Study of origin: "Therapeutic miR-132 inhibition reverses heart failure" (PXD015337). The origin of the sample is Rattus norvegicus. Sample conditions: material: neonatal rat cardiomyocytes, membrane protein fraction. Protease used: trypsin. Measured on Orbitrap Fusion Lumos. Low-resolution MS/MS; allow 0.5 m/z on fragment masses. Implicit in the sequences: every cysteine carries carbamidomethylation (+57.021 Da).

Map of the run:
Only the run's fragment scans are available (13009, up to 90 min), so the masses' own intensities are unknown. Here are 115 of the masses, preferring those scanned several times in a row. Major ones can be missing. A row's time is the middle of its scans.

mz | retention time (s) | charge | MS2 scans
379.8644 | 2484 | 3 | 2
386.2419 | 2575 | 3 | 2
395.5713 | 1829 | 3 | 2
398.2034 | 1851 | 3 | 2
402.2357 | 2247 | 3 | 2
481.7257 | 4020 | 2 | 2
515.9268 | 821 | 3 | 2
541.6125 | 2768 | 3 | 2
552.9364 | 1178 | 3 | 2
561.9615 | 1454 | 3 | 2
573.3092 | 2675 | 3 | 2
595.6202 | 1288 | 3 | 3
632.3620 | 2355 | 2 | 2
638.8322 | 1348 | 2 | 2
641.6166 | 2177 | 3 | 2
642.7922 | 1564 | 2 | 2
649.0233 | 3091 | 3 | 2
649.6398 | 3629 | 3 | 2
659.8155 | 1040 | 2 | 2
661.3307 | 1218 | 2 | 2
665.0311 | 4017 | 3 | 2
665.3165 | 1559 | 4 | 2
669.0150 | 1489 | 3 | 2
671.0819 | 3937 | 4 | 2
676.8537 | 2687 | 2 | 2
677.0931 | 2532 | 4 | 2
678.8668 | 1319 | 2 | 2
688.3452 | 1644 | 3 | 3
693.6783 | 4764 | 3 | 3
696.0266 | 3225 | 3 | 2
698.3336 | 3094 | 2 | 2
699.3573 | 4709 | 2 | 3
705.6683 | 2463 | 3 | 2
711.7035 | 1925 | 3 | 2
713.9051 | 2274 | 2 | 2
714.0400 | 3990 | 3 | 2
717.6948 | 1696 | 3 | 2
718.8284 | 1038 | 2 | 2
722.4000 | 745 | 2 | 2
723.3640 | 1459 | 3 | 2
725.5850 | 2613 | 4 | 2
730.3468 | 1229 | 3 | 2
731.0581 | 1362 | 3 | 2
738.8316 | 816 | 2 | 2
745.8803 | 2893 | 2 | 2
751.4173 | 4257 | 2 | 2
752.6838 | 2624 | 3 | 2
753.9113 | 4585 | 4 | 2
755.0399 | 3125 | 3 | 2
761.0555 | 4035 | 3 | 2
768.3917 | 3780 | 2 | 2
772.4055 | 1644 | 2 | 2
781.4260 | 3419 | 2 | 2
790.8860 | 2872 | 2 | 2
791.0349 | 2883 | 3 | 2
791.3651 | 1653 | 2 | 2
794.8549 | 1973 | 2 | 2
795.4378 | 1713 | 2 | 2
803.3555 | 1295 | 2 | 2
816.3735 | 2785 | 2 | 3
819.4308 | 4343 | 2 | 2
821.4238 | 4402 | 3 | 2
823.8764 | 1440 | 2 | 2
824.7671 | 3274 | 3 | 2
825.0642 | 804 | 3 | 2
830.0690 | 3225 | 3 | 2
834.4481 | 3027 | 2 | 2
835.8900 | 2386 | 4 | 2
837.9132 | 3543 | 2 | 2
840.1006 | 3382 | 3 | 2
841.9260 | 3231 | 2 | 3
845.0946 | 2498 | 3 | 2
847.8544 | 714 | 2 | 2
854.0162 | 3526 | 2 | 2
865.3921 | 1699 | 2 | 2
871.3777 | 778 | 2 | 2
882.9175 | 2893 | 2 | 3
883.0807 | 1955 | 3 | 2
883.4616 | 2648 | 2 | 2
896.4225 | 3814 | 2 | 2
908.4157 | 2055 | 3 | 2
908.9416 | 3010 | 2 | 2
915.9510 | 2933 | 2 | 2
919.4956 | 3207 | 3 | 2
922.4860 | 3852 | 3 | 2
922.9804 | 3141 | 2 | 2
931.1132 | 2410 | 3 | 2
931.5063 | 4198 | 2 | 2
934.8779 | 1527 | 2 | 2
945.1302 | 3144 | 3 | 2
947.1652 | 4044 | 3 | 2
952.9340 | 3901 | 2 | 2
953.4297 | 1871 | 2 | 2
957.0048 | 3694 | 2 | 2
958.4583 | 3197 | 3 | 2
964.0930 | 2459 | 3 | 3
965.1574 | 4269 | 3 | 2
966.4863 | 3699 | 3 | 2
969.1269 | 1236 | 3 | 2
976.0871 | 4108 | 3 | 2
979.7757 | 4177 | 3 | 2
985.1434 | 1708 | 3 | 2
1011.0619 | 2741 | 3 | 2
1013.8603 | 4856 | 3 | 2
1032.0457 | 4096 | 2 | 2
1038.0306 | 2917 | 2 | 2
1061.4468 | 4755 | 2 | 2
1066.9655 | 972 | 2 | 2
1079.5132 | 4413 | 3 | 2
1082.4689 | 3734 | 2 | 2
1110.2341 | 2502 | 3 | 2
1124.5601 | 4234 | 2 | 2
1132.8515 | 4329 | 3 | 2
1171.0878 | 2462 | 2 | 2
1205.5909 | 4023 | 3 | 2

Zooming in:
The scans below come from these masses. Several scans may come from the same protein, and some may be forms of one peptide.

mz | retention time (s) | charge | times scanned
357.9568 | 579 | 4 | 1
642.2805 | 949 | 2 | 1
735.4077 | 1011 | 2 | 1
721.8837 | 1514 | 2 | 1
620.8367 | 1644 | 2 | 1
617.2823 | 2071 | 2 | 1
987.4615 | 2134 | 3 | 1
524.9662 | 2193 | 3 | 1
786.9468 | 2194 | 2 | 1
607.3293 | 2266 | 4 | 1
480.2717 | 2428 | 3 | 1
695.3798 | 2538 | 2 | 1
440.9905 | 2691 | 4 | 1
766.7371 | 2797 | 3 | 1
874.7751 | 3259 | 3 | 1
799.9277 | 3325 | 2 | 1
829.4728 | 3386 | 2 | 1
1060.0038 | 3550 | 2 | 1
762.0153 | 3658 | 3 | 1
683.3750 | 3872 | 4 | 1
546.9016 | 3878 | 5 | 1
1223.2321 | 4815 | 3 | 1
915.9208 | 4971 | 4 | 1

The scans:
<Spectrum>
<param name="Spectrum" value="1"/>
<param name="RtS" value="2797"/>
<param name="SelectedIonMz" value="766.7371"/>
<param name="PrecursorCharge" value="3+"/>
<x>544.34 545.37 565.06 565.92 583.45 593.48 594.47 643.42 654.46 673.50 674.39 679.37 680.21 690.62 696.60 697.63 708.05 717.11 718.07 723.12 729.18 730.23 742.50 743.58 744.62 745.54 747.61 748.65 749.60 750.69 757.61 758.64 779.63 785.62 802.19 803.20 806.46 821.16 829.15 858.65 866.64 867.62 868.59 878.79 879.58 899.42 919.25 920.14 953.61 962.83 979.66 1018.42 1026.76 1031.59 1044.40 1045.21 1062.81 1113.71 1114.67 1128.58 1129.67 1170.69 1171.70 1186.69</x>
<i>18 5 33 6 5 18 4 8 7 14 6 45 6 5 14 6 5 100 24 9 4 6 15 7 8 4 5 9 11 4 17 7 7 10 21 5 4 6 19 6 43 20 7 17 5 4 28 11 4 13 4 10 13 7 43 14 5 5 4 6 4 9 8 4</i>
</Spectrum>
Interpretation: LVKEIIAVSCGPPQCQETIR
P(correct): 99%
Other contenders: none found
Peak assignments: 565.06 y9^2+, 583.45 b5, 593.48 y10^2+, 673.50 y11^2+, 679.37 b6-17, 680.21 b6-17 isotope, 696.60 b6, 697.63 b6 isotope, 717.11 y12^2+, 749.60 b7-18, 750.69 b7-18 isotope, 802.19 y14^2+, 806.46 y6, 858.65 y15^2+, 866.64 b8, 867.62 b8 isotope, 953.61 b9, 979.66 y17^2+, 1031.59 y8, 1113.71 b10, 1114.67 b10 isotope, 1128.58 y9, 1129.67 y9 isotope, 1170.69 b11, 1171.70 b11 isotope

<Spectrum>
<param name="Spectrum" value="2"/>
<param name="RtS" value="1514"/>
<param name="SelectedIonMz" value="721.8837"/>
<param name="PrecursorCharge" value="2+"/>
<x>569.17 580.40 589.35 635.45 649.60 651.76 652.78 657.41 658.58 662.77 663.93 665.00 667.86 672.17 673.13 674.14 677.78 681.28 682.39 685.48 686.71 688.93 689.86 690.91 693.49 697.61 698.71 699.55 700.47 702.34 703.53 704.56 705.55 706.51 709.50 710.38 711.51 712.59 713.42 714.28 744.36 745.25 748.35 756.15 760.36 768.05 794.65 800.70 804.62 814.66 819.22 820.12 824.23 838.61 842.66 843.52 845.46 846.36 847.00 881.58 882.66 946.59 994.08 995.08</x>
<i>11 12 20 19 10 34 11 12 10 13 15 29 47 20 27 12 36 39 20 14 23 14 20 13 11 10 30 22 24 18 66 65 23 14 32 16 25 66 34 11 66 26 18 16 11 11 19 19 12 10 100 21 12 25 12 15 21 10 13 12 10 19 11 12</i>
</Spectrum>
Interpretation: IAAQLTTPPSSNSR
P(correct): 90%
Other contenders: none found
Peak assignments: 580.40 b6-18, 712.59 precursor-18^2+, 744.36 y7, 745.25 y7 isotope, 845.46 y8, 846.36 y8 isotope, 946.59 y9

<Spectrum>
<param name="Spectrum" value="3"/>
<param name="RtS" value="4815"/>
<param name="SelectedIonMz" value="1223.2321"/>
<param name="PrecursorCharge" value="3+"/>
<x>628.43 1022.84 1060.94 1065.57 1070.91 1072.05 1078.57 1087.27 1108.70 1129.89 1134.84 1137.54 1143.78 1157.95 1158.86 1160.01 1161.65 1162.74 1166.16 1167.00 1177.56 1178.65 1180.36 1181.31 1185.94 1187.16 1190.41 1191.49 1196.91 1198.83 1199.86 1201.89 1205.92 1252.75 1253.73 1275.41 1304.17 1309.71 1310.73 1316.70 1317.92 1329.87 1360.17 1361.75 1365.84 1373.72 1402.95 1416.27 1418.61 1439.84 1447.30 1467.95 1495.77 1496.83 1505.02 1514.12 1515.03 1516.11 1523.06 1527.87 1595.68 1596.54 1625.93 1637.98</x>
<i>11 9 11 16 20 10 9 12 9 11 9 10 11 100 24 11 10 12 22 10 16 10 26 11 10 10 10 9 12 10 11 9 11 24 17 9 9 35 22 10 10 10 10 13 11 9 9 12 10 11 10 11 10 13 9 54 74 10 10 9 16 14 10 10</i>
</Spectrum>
Interpretation: SEVYYPGETVVHGPGEATAVEWGPNTWMVEYGR
P(correct): 90%
Other contenders: none found
Peak assignments: 1022.84 b20^2+, 1087.27 b21^2+, 1180.36 b22^2+, 1199.86 b23-18^2+, 1252.75 y10, 1253.73 y10 isotope, 1309.71 y11, 1310.73 y11 isotope, 1361.75 b12, 1418.61 b13, 1495.77 y12, 1514.12 y28^2+, 1595.68 y29^2+

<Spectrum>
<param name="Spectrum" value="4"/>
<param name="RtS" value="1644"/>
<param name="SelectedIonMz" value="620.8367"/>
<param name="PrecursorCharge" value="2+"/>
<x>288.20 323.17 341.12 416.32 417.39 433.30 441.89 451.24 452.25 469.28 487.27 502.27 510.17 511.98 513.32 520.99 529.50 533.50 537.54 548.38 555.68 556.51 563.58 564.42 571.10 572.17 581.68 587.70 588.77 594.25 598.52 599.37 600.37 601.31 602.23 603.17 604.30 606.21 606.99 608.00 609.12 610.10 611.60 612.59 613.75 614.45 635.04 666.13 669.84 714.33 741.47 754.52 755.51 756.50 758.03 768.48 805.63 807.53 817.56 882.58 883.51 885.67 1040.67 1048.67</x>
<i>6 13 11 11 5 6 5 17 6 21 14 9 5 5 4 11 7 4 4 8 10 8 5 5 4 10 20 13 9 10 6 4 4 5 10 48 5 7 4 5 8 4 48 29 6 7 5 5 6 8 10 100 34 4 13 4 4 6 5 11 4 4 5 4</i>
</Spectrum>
Interpretation: EAGTQPQLQIR
P(correct): 99%
Other contenders: none found
Peak assignments: 288.20 y2, 341.12 b4-18, 416.32 y3, 469.28 b5-18, 487.27 b5, 520.99 y9^2+, 529.50 y4, 611.60 precursor-18^2+, 754.52 y6, 755.51 y6 isotope, 807.53 b8-18, 882.58 y7, 883.51 y7 isotope, 1040.67 y9, 1048.67 b10-18

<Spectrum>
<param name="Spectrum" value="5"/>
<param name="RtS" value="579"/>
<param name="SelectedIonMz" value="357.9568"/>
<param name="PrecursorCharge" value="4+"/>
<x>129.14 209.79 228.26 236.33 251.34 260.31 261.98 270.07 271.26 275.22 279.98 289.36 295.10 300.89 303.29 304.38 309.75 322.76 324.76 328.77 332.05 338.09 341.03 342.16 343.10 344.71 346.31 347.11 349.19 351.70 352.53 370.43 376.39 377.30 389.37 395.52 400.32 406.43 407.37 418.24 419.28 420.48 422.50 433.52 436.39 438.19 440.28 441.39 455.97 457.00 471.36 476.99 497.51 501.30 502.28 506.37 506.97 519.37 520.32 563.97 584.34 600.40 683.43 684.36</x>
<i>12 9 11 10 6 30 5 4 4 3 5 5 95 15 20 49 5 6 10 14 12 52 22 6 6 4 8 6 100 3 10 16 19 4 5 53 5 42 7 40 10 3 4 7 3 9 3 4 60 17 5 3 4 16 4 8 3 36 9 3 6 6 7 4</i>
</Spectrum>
Interpretation: VKPDKSGVVTDGVK
P(correct): 99%
Other contenders: none found
Peak assignments: 129.14 y1-18, 209.79 y4^2+, 228.26 b2, 260.31 y5^2+, 303.29 y3, 304.38 b9^3+, 338.09 b10^3+, 376.39 b11^3+, 400.32 y4-18, 406.43 b8^2+, 418.24 y4, 419.28 y4 isotope, 440.28 b4, 455.97 b9^2+, 501.30 y5-18, 506.37 b10^2+, 519.37 y5, 520.32 y5 isotope, 563.97 b11^2+, 600.40 y6-18

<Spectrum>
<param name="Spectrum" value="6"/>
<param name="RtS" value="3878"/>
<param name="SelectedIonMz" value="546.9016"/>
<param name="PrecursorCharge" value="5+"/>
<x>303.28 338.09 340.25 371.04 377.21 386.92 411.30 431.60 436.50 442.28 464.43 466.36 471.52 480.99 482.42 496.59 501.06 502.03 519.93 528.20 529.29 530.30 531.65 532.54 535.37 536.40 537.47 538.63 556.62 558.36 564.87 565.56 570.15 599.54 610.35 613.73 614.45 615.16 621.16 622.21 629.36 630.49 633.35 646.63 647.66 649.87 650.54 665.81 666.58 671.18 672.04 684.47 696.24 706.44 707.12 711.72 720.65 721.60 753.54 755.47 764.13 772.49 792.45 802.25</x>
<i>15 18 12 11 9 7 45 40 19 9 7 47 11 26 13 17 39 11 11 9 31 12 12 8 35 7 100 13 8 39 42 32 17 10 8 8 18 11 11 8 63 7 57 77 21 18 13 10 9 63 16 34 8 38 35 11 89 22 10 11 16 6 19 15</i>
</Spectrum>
Interpretation: KLKPNPSLLFSDVYQEMPAQLRR
P(correct): 90%
Other contenders: none found
Peak assignments: 464.43 y11^3+, 613.73 b11^2+, 671.18 b12^2+, 720.65 b13^2+ or b19^3+, 753.54 y12^2+, 802.25 b14^2+

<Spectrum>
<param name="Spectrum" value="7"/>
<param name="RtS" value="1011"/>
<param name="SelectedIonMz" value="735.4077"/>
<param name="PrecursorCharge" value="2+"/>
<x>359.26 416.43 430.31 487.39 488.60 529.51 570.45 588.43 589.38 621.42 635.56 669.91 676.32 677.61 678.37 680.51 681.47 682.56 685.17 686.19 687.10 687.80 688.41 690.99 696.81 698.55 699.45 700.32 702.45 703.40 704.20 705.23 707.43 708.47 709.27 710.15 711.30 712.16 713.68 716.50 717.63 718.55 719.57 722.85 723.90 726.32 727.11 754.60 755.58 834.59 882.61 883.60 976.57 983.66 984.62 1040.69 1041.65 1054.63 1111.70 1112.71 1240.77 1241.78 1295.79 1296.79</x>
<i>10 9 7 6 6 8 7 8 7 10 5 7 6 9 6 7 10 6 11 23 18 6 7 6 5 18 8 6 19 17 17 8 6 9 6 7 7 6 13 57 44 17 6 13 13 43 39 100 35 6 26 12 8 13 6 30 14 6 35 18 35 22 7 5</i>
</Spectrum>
Relative to scan 4, this peptide measures about 229.14 Da heavier. Recurring here: scan 4's y3, y4, y6, y7 and y9. Moved by the same mass: that scan's b5 to 716.50 (b7 here).
Interpretation: TKEAGTQPQLQIR
P(correct): 99%
Other contenders: none found
Peak assignments: 359.26 b3, 416.43 y3, 430.31 b4, 487.39 b5, 529.51 y4, 570.45 b6-18, 588.43 b6, 685.17 y12^2+, 688.41 a7, 716.50 b7, 726.32 precursor-18^2+, 754.60 y6, 755.58 y6 isotope, 882.61 y7, 883.60 y7 isotope, 983.66 y8, 984.62 y8 isotope, 1040.69 y9, 1041.65 y9 isotope, 1054.63 b10, 1111.70 y10, 1112.71 y10 isotope, 1240.77 y11, 1241.78 y11 isotope, 1295.79 b12, 1296.79 b12 isotope

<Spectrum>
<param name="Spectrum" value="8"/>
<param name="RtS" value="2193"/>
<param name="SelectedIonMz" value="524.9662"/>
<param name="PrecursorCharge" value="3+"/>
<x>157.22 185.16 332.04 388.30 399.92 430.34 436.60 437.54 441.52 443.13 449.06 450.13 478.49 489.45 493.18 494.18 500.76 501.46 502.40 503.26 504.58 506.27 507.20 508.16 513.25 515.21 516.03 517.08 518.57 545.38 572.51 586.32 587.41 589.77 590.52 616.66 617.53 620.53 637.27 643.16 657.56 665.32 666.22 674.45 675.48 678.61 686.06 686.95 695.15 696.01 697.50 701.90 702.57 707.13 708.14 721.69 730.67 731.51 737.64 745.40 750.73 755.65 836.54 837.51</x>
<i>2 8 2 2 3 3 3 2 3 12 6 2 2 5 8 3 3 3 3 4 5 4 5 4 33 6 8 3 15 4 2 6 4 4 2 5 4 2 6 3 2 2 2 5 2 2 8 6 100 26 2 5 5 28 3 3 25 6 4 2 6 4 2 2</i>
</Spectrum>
Interpretation: LAGVKVETTEDLVAK
P(correct): 99%
Other contenders: none found
Peak assignments: 157.22 a2, 185.16 b2, 388.30 y7^2+, 430.34 y4, 503.26 y9^2+, 545.38 y5, 674.45 y6, 675.48 y6 isotope, 695.15 y13^2+, 697.50 b7, 730.67 y14^2+

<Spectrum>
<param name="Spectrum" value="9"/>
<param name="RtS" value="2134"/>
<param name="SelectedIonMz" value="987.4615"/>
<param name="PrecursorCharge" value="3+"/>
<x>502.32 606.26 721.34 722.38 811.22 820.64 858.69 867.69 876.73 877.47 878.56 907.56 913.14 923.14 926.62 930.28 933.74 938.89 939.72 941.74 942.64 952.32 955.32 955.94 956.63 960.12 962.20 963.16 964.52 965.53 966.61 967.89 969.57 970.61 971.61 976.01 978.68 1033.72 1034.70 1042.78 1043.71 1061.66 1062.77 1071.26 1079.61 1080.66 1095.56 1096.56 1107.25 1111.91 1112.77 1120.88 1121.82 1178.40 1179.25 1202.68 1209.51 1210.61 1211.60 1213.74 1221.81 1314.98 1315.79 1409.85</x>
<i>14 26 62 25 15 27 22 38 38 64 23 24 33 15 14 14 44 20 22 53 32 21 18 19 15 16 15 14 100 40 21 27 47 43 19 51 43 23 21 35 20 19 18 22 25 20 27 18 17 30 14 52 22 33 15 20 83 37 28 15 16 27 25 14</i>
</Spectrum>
Interpretation: LEQQLHSAATGPSSGSSINMSGVDSGEGTR
P(correct): 99%
Other contenders: none found
Peak assignments: 502.32 y5-17, 606.26 y6, 721.34 y7, 722.38 y7 isotope, 867.69 b18-18^2+, 876.73 b18^2+, 877.47 y9, 878.56 y9 isotope, 907.56 b8, 913.14 y19^2+, 933.74 b19^2+, 941.74 y20^2+, 964.52 y10, 965.53 y10 isotope, 978.68 b9, 1033.72 b21-18^2+, 1042.78 b21^2+, 1061.66 b10-18, 1071.26 b22^2+, 1079.61 b10, 1080.66 b10 isotope, 1095.56 y11, 1096.56 y11 isotope, 1120.88 b23^2+, 1178.40 b24^2+, 1209.51 y12, 1210.61 y12 isotope, 1221.81 b25^2+, 1314.98 b27^2+, 1409.85 y14

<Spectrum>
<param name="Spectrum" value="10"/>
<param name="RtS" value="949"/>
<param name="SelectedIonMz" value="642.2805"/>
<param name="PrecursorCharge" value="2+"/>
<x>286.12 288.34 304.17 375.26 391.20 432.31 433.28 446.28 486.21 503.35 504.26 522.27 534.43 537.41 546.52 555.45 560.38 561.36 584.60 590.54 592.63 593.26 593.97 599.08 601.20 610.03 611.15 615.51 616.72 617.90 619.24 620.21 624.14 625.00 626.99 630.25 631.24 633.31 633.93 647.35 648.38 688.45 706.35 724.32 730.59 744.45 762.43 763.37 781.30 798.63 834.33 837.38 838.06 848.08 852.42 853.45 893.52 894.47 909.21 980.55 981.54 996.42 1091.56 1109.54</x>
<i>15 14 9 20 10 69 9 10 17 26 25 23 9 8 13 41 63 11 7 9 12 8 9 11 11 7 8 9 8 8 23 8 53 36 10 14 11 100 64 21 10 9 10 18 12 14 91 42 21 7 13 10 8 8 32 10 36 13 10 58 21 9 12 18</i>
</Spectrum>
Interpretation: SSESMDSGAGSIR
P(correct): 99%
Other contenders: none found
Peak assignments: 286.12 b3-18, 288.34 y2, 304.17 b3, 375.26 y3, 391.20 b4, 432.31 y4, 433.28 y4 isotope, 503.35 y5, 522.27 b5, 555.45 y11^2+, 560.38 y6, 561.36 y6 isotope, 619.24 b6-18, 633.31 precursor-18^2+, 647.35 y7, 648.38 y7 isotope, 706.35 b7-18, 724.32 b7, 744.45 y8-18, 762.43 y8, 763.37 y8 isotope, 781.30 b8, 834.33 b9-18, 852.42 b9, 853.45 b9 isotope, 893.52 y9, 894.47 y9 isotope, 980.55 y10, 981.54 y10 isotope, 996.42 b11, 1091.56 y11-18 or b12-18, 1109.54 y11 or b12

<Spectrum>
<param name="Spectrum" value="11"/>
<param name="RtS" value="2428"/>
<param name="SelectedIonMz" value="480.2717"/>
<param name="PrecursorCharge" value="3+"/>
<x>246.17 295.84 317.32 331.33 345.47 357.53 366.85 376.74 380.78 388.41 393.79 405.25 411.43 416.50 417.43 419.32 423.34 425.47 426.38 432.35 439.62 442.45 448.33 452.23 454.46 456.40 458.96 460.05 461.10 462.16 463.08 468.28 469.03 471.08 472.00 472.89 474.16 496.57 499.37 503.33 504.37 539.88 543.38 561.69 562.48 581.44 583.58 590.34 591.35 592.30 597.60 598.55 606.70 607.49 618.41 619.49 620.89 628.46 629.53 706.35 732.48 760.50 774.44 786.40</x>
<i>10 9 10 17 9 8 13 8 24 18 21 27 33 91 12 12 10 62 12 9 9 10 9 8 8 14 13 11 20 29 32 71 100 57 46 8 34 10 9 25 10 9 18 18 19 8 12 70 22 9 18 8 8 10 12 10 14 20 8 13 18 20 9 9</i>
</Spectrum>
Interpretation: HLVILSSVSDAAAR
P(correct): 99%
Other contenders: none found
Peak assignments: 246.17 y2, 317.32 y3, 345.47 y7^2+, 388.41 y4, 416.50 b8-18^2+, 425.47 b8^2+, 432.35 y9^2+, 469.03 b9^2+, 503.33 y5, 504.37 y5 isotope, 590.34 y6, 591.35 y6 isotope, 597.60 b12^2+

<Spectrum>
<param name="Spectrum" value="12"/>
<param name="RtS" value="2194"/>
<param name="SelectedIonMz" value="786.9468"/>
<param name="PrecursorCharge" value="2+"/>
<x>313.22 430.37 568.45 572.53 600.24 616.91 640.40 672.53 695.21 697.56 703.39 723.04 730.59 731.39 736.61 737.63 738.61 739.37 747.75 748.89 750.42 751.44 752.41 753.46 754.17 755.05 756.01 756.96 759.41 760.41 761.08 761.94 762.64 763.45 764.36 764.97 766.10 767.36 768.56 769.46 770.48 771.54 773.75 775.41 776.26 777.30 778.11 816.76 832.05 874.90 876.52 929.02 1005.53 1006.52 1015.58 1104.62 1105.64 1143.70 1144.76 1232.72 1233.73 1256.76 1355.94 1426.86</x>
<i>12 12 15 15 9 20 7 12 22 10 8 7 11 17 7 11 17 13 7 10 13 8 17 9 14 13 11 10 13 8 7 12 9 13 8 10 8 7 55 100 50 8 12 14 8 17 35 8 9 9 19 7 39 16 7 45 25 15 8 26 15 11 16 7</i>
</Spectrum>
Same neutral mass as scan 8, at another charge and at about the same time. The peaks in common include that scan's b7, y4, y13^2+ and y14^2+.
Interpretation: LAGVKVETTEDLVAK
P(correct): 99%
Other contenders: none found
Peak assignments: 313.22 a4, 430.37 y4, 568.45 b6, 572.53 b11^2+, 616.91 y11^2+, 695.21 y13^2+, 697.56 b7, 730.59 y14^2+, 775.41 y7, 776.26 y7 isotope, 778.11 precursor-18^2+, 876.52 y8, 1005.53 y9, 1006.52 y9 isotope, 1104.62 y10, 1105.64 y10 isotope, 1143.70 b11, 1144.76 b11 isotope, 1232.72 y11, 1233.73 y11 isotope, 1256.76 b12, 1426.86 b14

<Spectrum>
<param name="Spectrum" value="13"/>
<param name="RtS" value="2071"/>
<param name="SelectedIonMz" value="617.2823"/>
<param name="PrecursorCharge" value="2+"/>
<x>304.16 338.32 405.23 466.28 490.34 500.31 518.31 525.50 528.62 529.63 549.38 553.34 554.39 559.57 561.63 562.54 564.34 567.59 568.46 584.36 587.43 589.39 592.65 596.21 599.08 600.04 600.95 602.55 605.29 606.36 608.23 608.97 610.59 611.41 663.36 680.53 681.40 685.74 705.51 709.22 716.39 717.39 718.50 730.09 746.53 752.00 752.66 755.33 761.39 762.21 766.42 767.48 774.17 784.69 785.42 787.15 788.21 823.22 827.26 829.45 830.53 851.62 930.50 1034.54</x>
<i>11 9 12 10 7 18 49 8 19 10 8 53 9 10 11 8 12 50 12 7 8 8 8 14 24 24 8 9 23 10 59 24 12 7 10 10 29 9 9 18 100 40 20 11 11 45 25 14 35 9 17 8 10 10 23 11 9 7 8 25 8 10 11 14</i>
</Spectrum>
Interpretation: MGDTLYSQYR
P(correct): 99%
Other contenders: none found
Peak assignments: 304.16 b3, 338.32 y2, 405.23 b4, 466.28 y3, 490.34 a5, 500.31 b5-18, 518.31 b5, 553.34 y4, 554.39 y4 isotope, 608.23 precursor-18^2+, 663.36 b6-18, 681.40 b6, 716.39 y5, 717.39 y5 isotope, 829.45 y6, 830.53 y6 isotope, 930.50 y7

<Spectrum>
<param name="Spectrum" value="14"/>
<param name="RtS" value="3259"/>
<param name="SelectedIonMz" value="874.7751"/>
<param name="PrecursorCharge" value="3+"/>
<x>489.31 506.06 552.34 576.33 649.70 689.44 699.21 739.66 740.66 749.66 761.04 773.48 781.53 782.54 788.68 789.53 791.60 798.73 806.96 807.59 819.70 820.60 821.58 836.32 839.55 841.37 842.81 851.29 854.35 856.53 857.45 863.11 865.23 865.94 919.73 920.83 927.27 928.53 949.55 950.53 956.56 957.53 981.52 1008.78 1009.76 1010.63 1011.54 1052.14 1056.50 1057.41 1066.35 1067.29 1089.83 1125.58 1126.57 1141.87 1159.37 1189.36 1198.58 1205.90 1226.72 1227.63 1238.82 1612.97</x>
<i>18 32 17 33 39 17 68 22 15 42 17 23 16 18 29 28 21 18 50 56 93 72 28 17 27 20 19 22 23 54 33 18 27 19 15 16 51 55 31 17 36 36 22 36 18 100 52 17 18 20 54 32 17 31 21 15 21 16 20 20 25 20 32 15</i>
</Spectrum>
Interpretation: IVQGDTEGRLEVVTDPMTNTGYVK
P(correct): 90%
Other contenders: none found
Peak assignments: 506.06 y9^2+, 649.70 b12^2+, 699.21 b13^2+, 749.66 b14^2+, 782.54 y7, 806.96 b15^2+, 920.83 b17^2+, 956.56 b9, 1010.63 y9, 1011.54 y9 isotope, 1125.58 y10, 1126.57 y10 isotope, 1141.87 y21^2+, 1189.36 b22^2+, 1198.58 b11, 1205.90 y22^2+, 1226.72 y11, 1227.63 y11 isotope, 1238.82 b23^2+, 1612.97 b15

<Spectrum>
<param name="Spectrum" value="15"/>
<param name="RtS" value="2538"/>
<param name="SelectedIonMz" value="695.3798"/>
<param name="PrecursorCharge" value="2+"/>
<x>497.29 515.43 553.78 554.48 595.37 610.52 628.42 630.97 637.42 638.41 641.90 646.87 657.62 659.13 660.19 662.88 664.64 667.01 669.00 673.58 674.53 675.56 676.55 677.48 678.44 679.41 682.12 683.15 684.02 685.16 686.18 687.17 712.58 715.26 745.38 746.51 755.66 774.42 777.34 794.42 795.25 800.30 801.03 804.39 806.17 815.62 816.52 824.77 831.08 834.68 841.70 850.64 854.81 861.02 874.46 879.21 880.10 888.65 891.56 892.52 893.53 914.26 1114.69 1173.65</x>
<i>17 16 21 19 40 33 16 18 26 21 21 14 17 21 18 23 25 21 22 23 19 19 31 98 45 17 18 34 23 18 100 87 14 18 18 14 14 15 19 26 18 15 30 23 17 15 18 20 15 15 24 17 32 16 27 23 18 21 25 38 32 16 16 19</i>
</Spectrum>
Interpretation: AVLHQETGFFLK
P(correct): 98%
Other contenders: none found
Peak assignments: 554.48 y4, 610.52 y10^2+, 686.18 precursor-18^2+, 712.58 y6

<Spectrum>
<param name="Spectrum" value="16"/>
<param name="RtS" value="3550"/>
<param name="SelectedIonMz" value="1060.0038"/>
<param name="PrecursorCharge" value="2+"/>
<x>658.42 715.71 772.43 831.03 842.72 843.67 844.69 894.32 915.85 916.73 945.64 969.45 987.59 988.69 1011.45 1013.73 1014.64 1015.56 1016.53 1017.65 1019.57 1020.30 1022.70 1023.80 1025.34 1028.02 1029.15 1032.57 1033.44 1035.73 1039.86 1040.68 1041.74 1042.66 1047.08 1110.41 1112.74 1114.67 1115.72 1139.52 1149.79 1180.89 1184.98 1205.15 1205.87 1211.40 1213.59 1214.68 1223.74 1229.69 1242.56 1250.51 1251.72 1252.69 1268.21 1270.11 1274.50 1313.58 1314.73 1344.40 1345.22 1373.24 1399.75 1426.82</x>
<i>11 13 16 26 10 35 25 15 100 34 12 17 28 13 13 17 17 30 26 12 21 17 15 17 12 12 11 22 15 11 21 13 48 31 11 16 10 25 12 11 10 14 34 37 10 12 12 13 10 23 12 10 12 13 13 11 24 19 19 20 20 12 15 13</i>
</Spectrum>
Interpretation: EWTTTTGEVVNENPEWVK
P(correct): 90%
Other contenders: none found
Peak assignments: 658.42 y5, 772.43 y6, 1015.56 y8, 1114.67 y9, 1115.72 y9 isotope, 1213.59 y10, 1399.75 y12

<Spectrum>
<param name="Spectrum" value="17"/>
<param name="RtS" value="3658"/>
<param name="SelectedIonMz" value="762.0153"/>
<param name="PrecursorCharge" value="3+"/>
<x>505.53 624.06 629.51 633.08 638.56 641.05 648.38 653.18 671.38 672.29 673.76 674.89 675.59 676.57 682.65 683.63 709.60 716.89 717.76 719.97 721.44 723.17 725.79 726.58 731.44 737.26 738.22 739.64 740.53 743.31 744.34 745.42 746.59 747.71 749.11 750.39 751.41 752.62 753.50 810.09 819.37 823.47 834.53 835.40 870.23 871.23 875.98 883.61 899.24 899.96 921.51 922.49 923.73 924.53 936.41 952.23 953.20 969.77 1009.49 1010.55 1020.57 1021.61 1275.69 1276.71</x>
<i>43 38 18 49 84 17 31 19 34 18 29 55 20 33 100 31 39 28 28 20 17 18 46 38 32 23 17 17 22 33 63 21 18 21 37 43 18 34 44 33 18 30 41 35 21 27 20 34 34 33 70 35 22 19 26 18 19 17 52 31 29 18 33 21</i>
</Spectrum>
Interpretation: HHEGFTNWPSAVSWNWNSK
P(correct): 90%
Other contenders: none found
Peak assignments: 505.53 b8^2+, 629.51 y11-18^2+, 633.08 b11^2+, 638.56 y11^2+, 648.38 y5, 682.65 b12^2+, 725.79 b13^2+, 731.44 y12^2+, 823.47 b7, 834.53 y6, 875.98 b15^2+, 921.51 y7, 922.49 y7 isotope, 1009.49 b8, 1010.55 b8 isotope, 1020.57 y8, 1021.61 y8 isotope, 1275.69 y11, 1276.71 y11 isotope

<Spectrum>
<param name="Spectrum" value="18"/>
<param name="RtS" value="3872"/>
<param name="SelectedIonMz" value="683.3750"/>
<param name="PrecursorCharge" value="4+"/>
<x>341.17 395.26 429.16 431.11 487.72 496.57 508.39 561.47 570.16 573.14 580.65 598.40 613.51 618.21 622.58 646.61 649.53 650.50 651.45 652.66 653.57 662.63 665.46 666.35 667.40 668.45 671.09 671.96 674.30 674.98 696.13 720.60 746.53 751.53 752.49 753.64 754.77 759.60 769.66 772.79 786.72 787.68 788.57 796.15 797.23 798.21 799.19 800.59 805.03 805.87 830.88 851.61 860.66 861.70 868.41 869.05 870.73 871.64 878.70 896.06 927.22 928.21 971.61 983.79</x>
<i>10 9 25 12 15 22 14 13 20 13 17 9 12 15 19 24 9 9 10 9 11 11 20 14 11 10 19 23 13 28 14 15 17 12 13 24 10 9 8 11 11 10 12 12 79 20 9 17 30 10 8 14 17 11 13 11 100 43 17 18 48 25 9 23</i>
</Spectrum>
The same neutral mass as scan 6, at another charge and at about the same time. Recurring here: scan 6's b11^2+, b12^2+ and y12^2+.
Interpretation: KLKPNPSLLFSDVYQEMPAQLRR
P(correct): 99%
Other contenders: none found
Peak assignments: 613.51 b11^2+, 671.09 b12^2+, 696.13 y11^2+, 720.60 b13^2+ or b19^3+, 753.64 y12^2+, 797.23 y13^2+, 870.73 y14^2+, 927.22 y15^2+, 983.79 y16^2+

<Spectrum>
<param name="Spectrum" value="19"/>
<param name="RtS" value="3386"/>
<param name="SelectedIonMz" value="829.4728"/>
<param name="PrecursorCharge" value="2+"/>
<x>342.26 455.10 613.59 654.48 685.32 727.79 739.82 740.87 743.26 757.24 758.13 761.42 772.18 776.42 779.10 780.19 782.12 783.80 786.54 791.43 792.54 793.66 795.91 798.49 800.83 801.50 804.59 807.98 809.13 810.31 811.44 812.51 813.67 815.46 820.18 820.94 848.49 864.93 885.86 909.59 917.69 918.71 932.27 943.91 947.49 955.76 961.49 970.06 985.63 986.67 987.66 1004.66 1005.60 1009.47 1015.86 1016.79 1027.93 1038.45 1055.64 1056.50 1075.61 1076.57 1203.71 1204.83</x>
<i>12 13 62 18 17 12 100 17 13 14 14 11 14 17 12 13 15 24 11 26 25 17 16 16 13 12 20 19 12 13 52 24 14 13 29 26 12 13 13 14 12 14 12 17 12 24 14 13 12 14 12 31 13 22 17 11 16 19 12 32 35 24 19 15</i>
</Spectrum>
Interpretation: IEVIKAGDLGVDLTSK
P(correct): 90%
Other contenders: none found
Peak assignments: 342.26 b3, 654.48 b6, 947.49 y9, 1004.66 y10, 1005.60 y10 isotope, 1075.61 y11, 1076.57 y11 isotope, 1203.71 y12, 1204.83 y12 isotope

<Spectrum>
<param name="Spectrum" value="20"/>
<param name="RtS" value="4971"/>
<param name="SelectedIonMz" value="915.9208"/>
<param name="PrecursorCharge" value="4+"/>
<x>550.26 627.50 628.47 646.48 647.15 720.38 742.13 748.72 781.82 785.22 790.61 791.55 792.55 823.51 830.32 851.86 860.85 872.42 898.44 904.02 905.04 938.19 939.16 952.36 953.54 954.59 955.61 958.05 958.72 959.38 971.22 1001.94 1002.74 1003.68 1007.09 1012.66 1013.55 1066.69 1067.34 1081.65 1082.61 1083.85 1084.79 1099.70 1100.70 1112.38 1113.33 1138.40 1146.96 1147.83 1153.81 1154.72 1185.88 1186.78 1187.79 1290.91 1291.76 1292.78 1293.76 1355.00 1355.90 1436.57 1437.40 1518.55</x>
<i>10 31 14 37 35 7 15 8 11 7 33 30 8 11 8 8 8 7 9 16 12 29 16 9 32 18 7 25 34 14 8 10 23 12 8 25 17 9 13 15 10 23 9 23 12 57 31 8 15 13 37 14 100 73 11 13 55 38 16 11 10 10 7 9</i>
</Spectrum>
Interpretation: DEDKDKVGNIEYFGMGGFYGFPLQYYPYYGK
P(correct): 90%
Other contenders: none found
Peak assignments: 627.50 y5, 628.47 y5 isotope, 646.48 y10^2+, 742.13 b20^3+, 748.72 y12^2+, 790.61 y6, 823.51 b22^3+, 830.32 b7 or y13^2+, 953.54 y7, 954.59 y7 isotope, 958.05 b25^3+, 1001.94 b18^2+, 1081.65 y8, 1082.61 y8 isotope, 1083.85 b19^2+, 1112.38 b20^2+, 1185.88 b21^2+, 1290.91 b23^2+, 1291.76 y10, 1292.78 y10 isotope, 1355.00 b24^2+, 1436.57 b25^2+

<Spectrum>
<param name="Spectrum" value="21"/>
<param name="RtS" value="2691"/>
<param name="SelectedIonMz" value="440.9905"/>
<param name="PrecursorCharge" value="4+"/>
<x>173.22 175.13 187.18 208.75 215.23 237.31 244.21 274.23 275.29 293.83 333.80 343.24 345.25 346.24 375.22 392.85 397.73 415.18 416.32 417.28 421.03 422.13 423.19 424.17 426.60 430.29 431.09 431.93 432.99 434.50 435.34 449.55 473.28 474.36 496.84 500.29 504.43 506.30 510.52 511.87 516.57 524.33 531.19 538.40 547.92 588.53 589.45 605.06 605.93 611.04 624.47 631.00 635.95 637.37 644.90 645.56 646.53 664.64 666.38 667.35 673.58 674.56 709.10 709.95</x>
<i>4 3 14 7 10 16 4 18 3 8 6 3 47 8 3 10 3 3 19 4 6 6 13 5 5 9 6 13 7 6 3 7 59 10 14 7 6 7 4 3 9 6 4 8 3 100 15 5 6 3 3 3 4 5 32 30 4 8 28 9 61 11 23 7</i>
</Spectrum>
Interpretation: DVGPHRDLVGELGAAVR
P(correct): 99%
Other contenders: none found
Peak assignments: 175.13 y1, 187.18 a2, 215.23 b2, 237.31 y5^2+, 244.21 a3, 274.23 y2, 293.83 y6^2+, 345.25 y3, 392.85 b11^3+, 416.32 y4, 417.28 y4 isotope, 430.29 b12^3+, 473.28 y5, 474.36 y5 isotope, 496.84 b15^3+, 506.30 b5, 516.57 y15^3+, 588.53 b11^2+, 644.90 b12^2+, 673.58 b13^2+, 709.10 b14^2+

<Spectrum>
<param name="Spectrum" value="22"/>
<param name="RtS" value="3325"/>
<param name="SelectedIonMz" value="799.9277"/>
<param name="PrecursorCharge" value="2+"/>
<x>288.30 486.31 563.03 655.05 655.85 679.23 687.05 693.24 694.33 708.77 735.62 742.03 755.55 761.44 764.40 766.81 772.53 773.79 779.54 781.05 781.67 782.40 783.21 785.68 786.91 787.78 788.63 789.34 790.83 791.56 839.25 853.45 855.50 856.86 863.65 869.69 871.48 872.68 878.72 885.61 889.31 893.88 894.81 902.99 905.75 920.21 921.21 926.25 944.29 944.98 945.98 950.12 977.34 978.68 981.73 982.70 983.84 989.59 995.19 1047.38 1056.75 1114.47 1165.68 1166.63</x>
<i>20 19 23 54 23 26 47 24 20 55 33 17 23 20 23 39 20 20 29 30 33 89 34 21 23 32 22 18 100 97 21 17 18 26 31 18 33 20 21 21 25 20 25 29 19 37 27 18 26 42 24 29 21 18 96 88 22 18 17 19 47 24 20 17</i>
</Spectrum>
Interpretation: QQQETLALQVGDLR
P(correct): 45%
Other contenders: none found
Peak assignments: 288.30 y2, 486.31 a4, 790.83 precursor-18^2+, 853.45 y8-18, 871.48 y8

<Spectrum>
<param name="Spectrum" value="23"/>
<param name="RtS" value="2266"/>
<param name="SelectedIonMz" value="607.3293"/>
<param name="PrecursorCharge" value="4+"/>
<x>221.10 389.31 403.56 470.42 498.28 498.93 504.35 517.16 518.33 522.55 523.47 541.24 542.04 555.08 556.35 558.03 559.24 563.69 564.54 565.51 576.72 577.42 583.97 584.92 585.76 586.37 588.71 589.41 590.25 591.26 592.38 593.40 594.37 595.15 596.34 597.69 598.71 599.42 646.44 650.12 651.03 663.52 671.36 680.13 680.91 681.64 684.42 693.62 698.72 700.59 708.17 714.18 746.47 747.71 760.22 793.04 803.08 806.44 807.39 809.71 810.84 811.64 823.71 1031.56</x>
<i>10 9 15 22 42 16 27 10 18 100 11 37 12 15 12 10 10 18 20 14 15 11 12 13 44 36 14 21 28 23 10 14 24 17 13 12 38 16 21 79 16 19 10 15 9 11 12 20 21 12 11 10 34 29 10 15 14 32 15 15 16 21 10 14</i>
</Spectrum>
Compared with scan 1, the neutral mass is about 128.10 Da heavier. The peaks in common include scan 1's y6, y8 and y10^2+.
Interpretation: KLVKEIIAVSCGPPQCQETIR
P(correct): 99%
Other contenders: none found
Peak assignments: 389.31 y3, 498.28 b9^2+ or b14^3+, 518.33 y4, 541.24 b15^3+ or b10^2+, 593.40 y10^2+, 646.44 y5, 650.12 b12^2+, 693.62 b6-18, 698.72 b13^2+, 806.44 y6, 807.39 y6 isotope, 1031.56 y8

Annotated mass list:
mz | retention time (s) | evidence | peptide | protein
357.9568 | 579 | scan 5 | VKPDKSGVVTDGVK | Etfb
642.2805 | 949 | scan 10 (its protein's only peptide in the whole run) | SSESMDSGAGSIR | Atp5if1 (rests on one peptide)
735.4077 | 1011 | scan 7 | TKEAGTQPQLQIR | Hyou1
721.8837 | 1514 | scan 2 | IAAQLTTPPSSNSR | Synpo
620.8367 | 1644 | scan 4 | EAGTQPQLQIR | Hyou1
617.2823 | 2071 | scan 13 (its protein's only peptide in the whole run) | MGDTLYSQYR | Emb (rests on one peptide)
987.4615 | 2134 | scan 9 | LEQQLHSAATGPSSGSSINMSGVDSGEGTR | Golga5
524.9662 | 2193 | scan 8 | LAGVKVETTEDLVAK | Etfb
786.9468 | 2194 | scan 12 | LAGVKVETTEDLVAK | Etfb
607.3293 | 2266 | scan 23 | KLVKEIIAVSCGPPQCQETIR | Etfb
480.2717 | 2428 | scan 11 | HLVILSSVSDAAAR | Man2b1
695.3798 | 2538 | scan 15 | AVLHQETGFFLK | Tap1
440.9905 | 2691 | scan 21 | DVGPHRDLVGELGAAVR | Fuca1
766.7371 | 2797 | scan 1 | LVKEIIAVSCGPPQCQETIR | Etfb
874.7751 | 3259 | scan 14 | IVQGDTEGRLEVVTDPMTNTGYVK | Cdh17
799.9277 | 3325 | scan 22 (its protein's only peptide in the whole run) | QQQETLALQVGDLR (only a guess) | Tmf1, if the peptide is right (rests on one peptide)
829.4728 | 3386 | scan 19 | IEVIKAGDLGVDLTSK | Etfb
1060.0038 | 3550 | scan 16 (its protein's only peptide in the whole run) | EWTTTTGEVVNENPEWVK | Cant1 (rests on one peptide)
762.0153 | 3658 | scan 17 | HHEGFTNWPSAVSWNWNSK | Fuca1
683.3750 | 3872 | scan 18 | KLKPNPSLLFSDVYQEMPAQLRR | Bckdha
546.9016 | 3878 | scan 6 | KLKPNPSLLFSDVYQEMPAQLRR | Bckdha
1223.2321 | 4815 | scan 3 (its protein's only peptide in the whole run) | SEVYYPGETVVHGPGEATAVEWGPNTWMVEYGR | Sigmar1 (rests on one peptide)
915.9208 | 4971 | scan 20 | DEDKDKVGNIEYFGMGGFYGFPLQYYPYYGK | Atp1b1

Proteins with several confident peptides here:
- Scans 1, 5, 8, 12, 19 and 23: 5 peptides of Electron transfer flavoprotein subunit beta (Etfb, Q68FU3). These scans cover residues 22-35, 56-76, 206-221 and 234-248 of its 255 residues.
- Scans 4 and 7: 2 peptides of Hypoxia up-regulated protein 1 (Hyou1, Q63617). These scans cover residues 250-262 of its 999 residues.
- Scans 17 and 21: 2 peptides of Tissue alpha-L-fucosidase (Fuca1, P17164). These scans cover residues 134-169 of its 462 residues.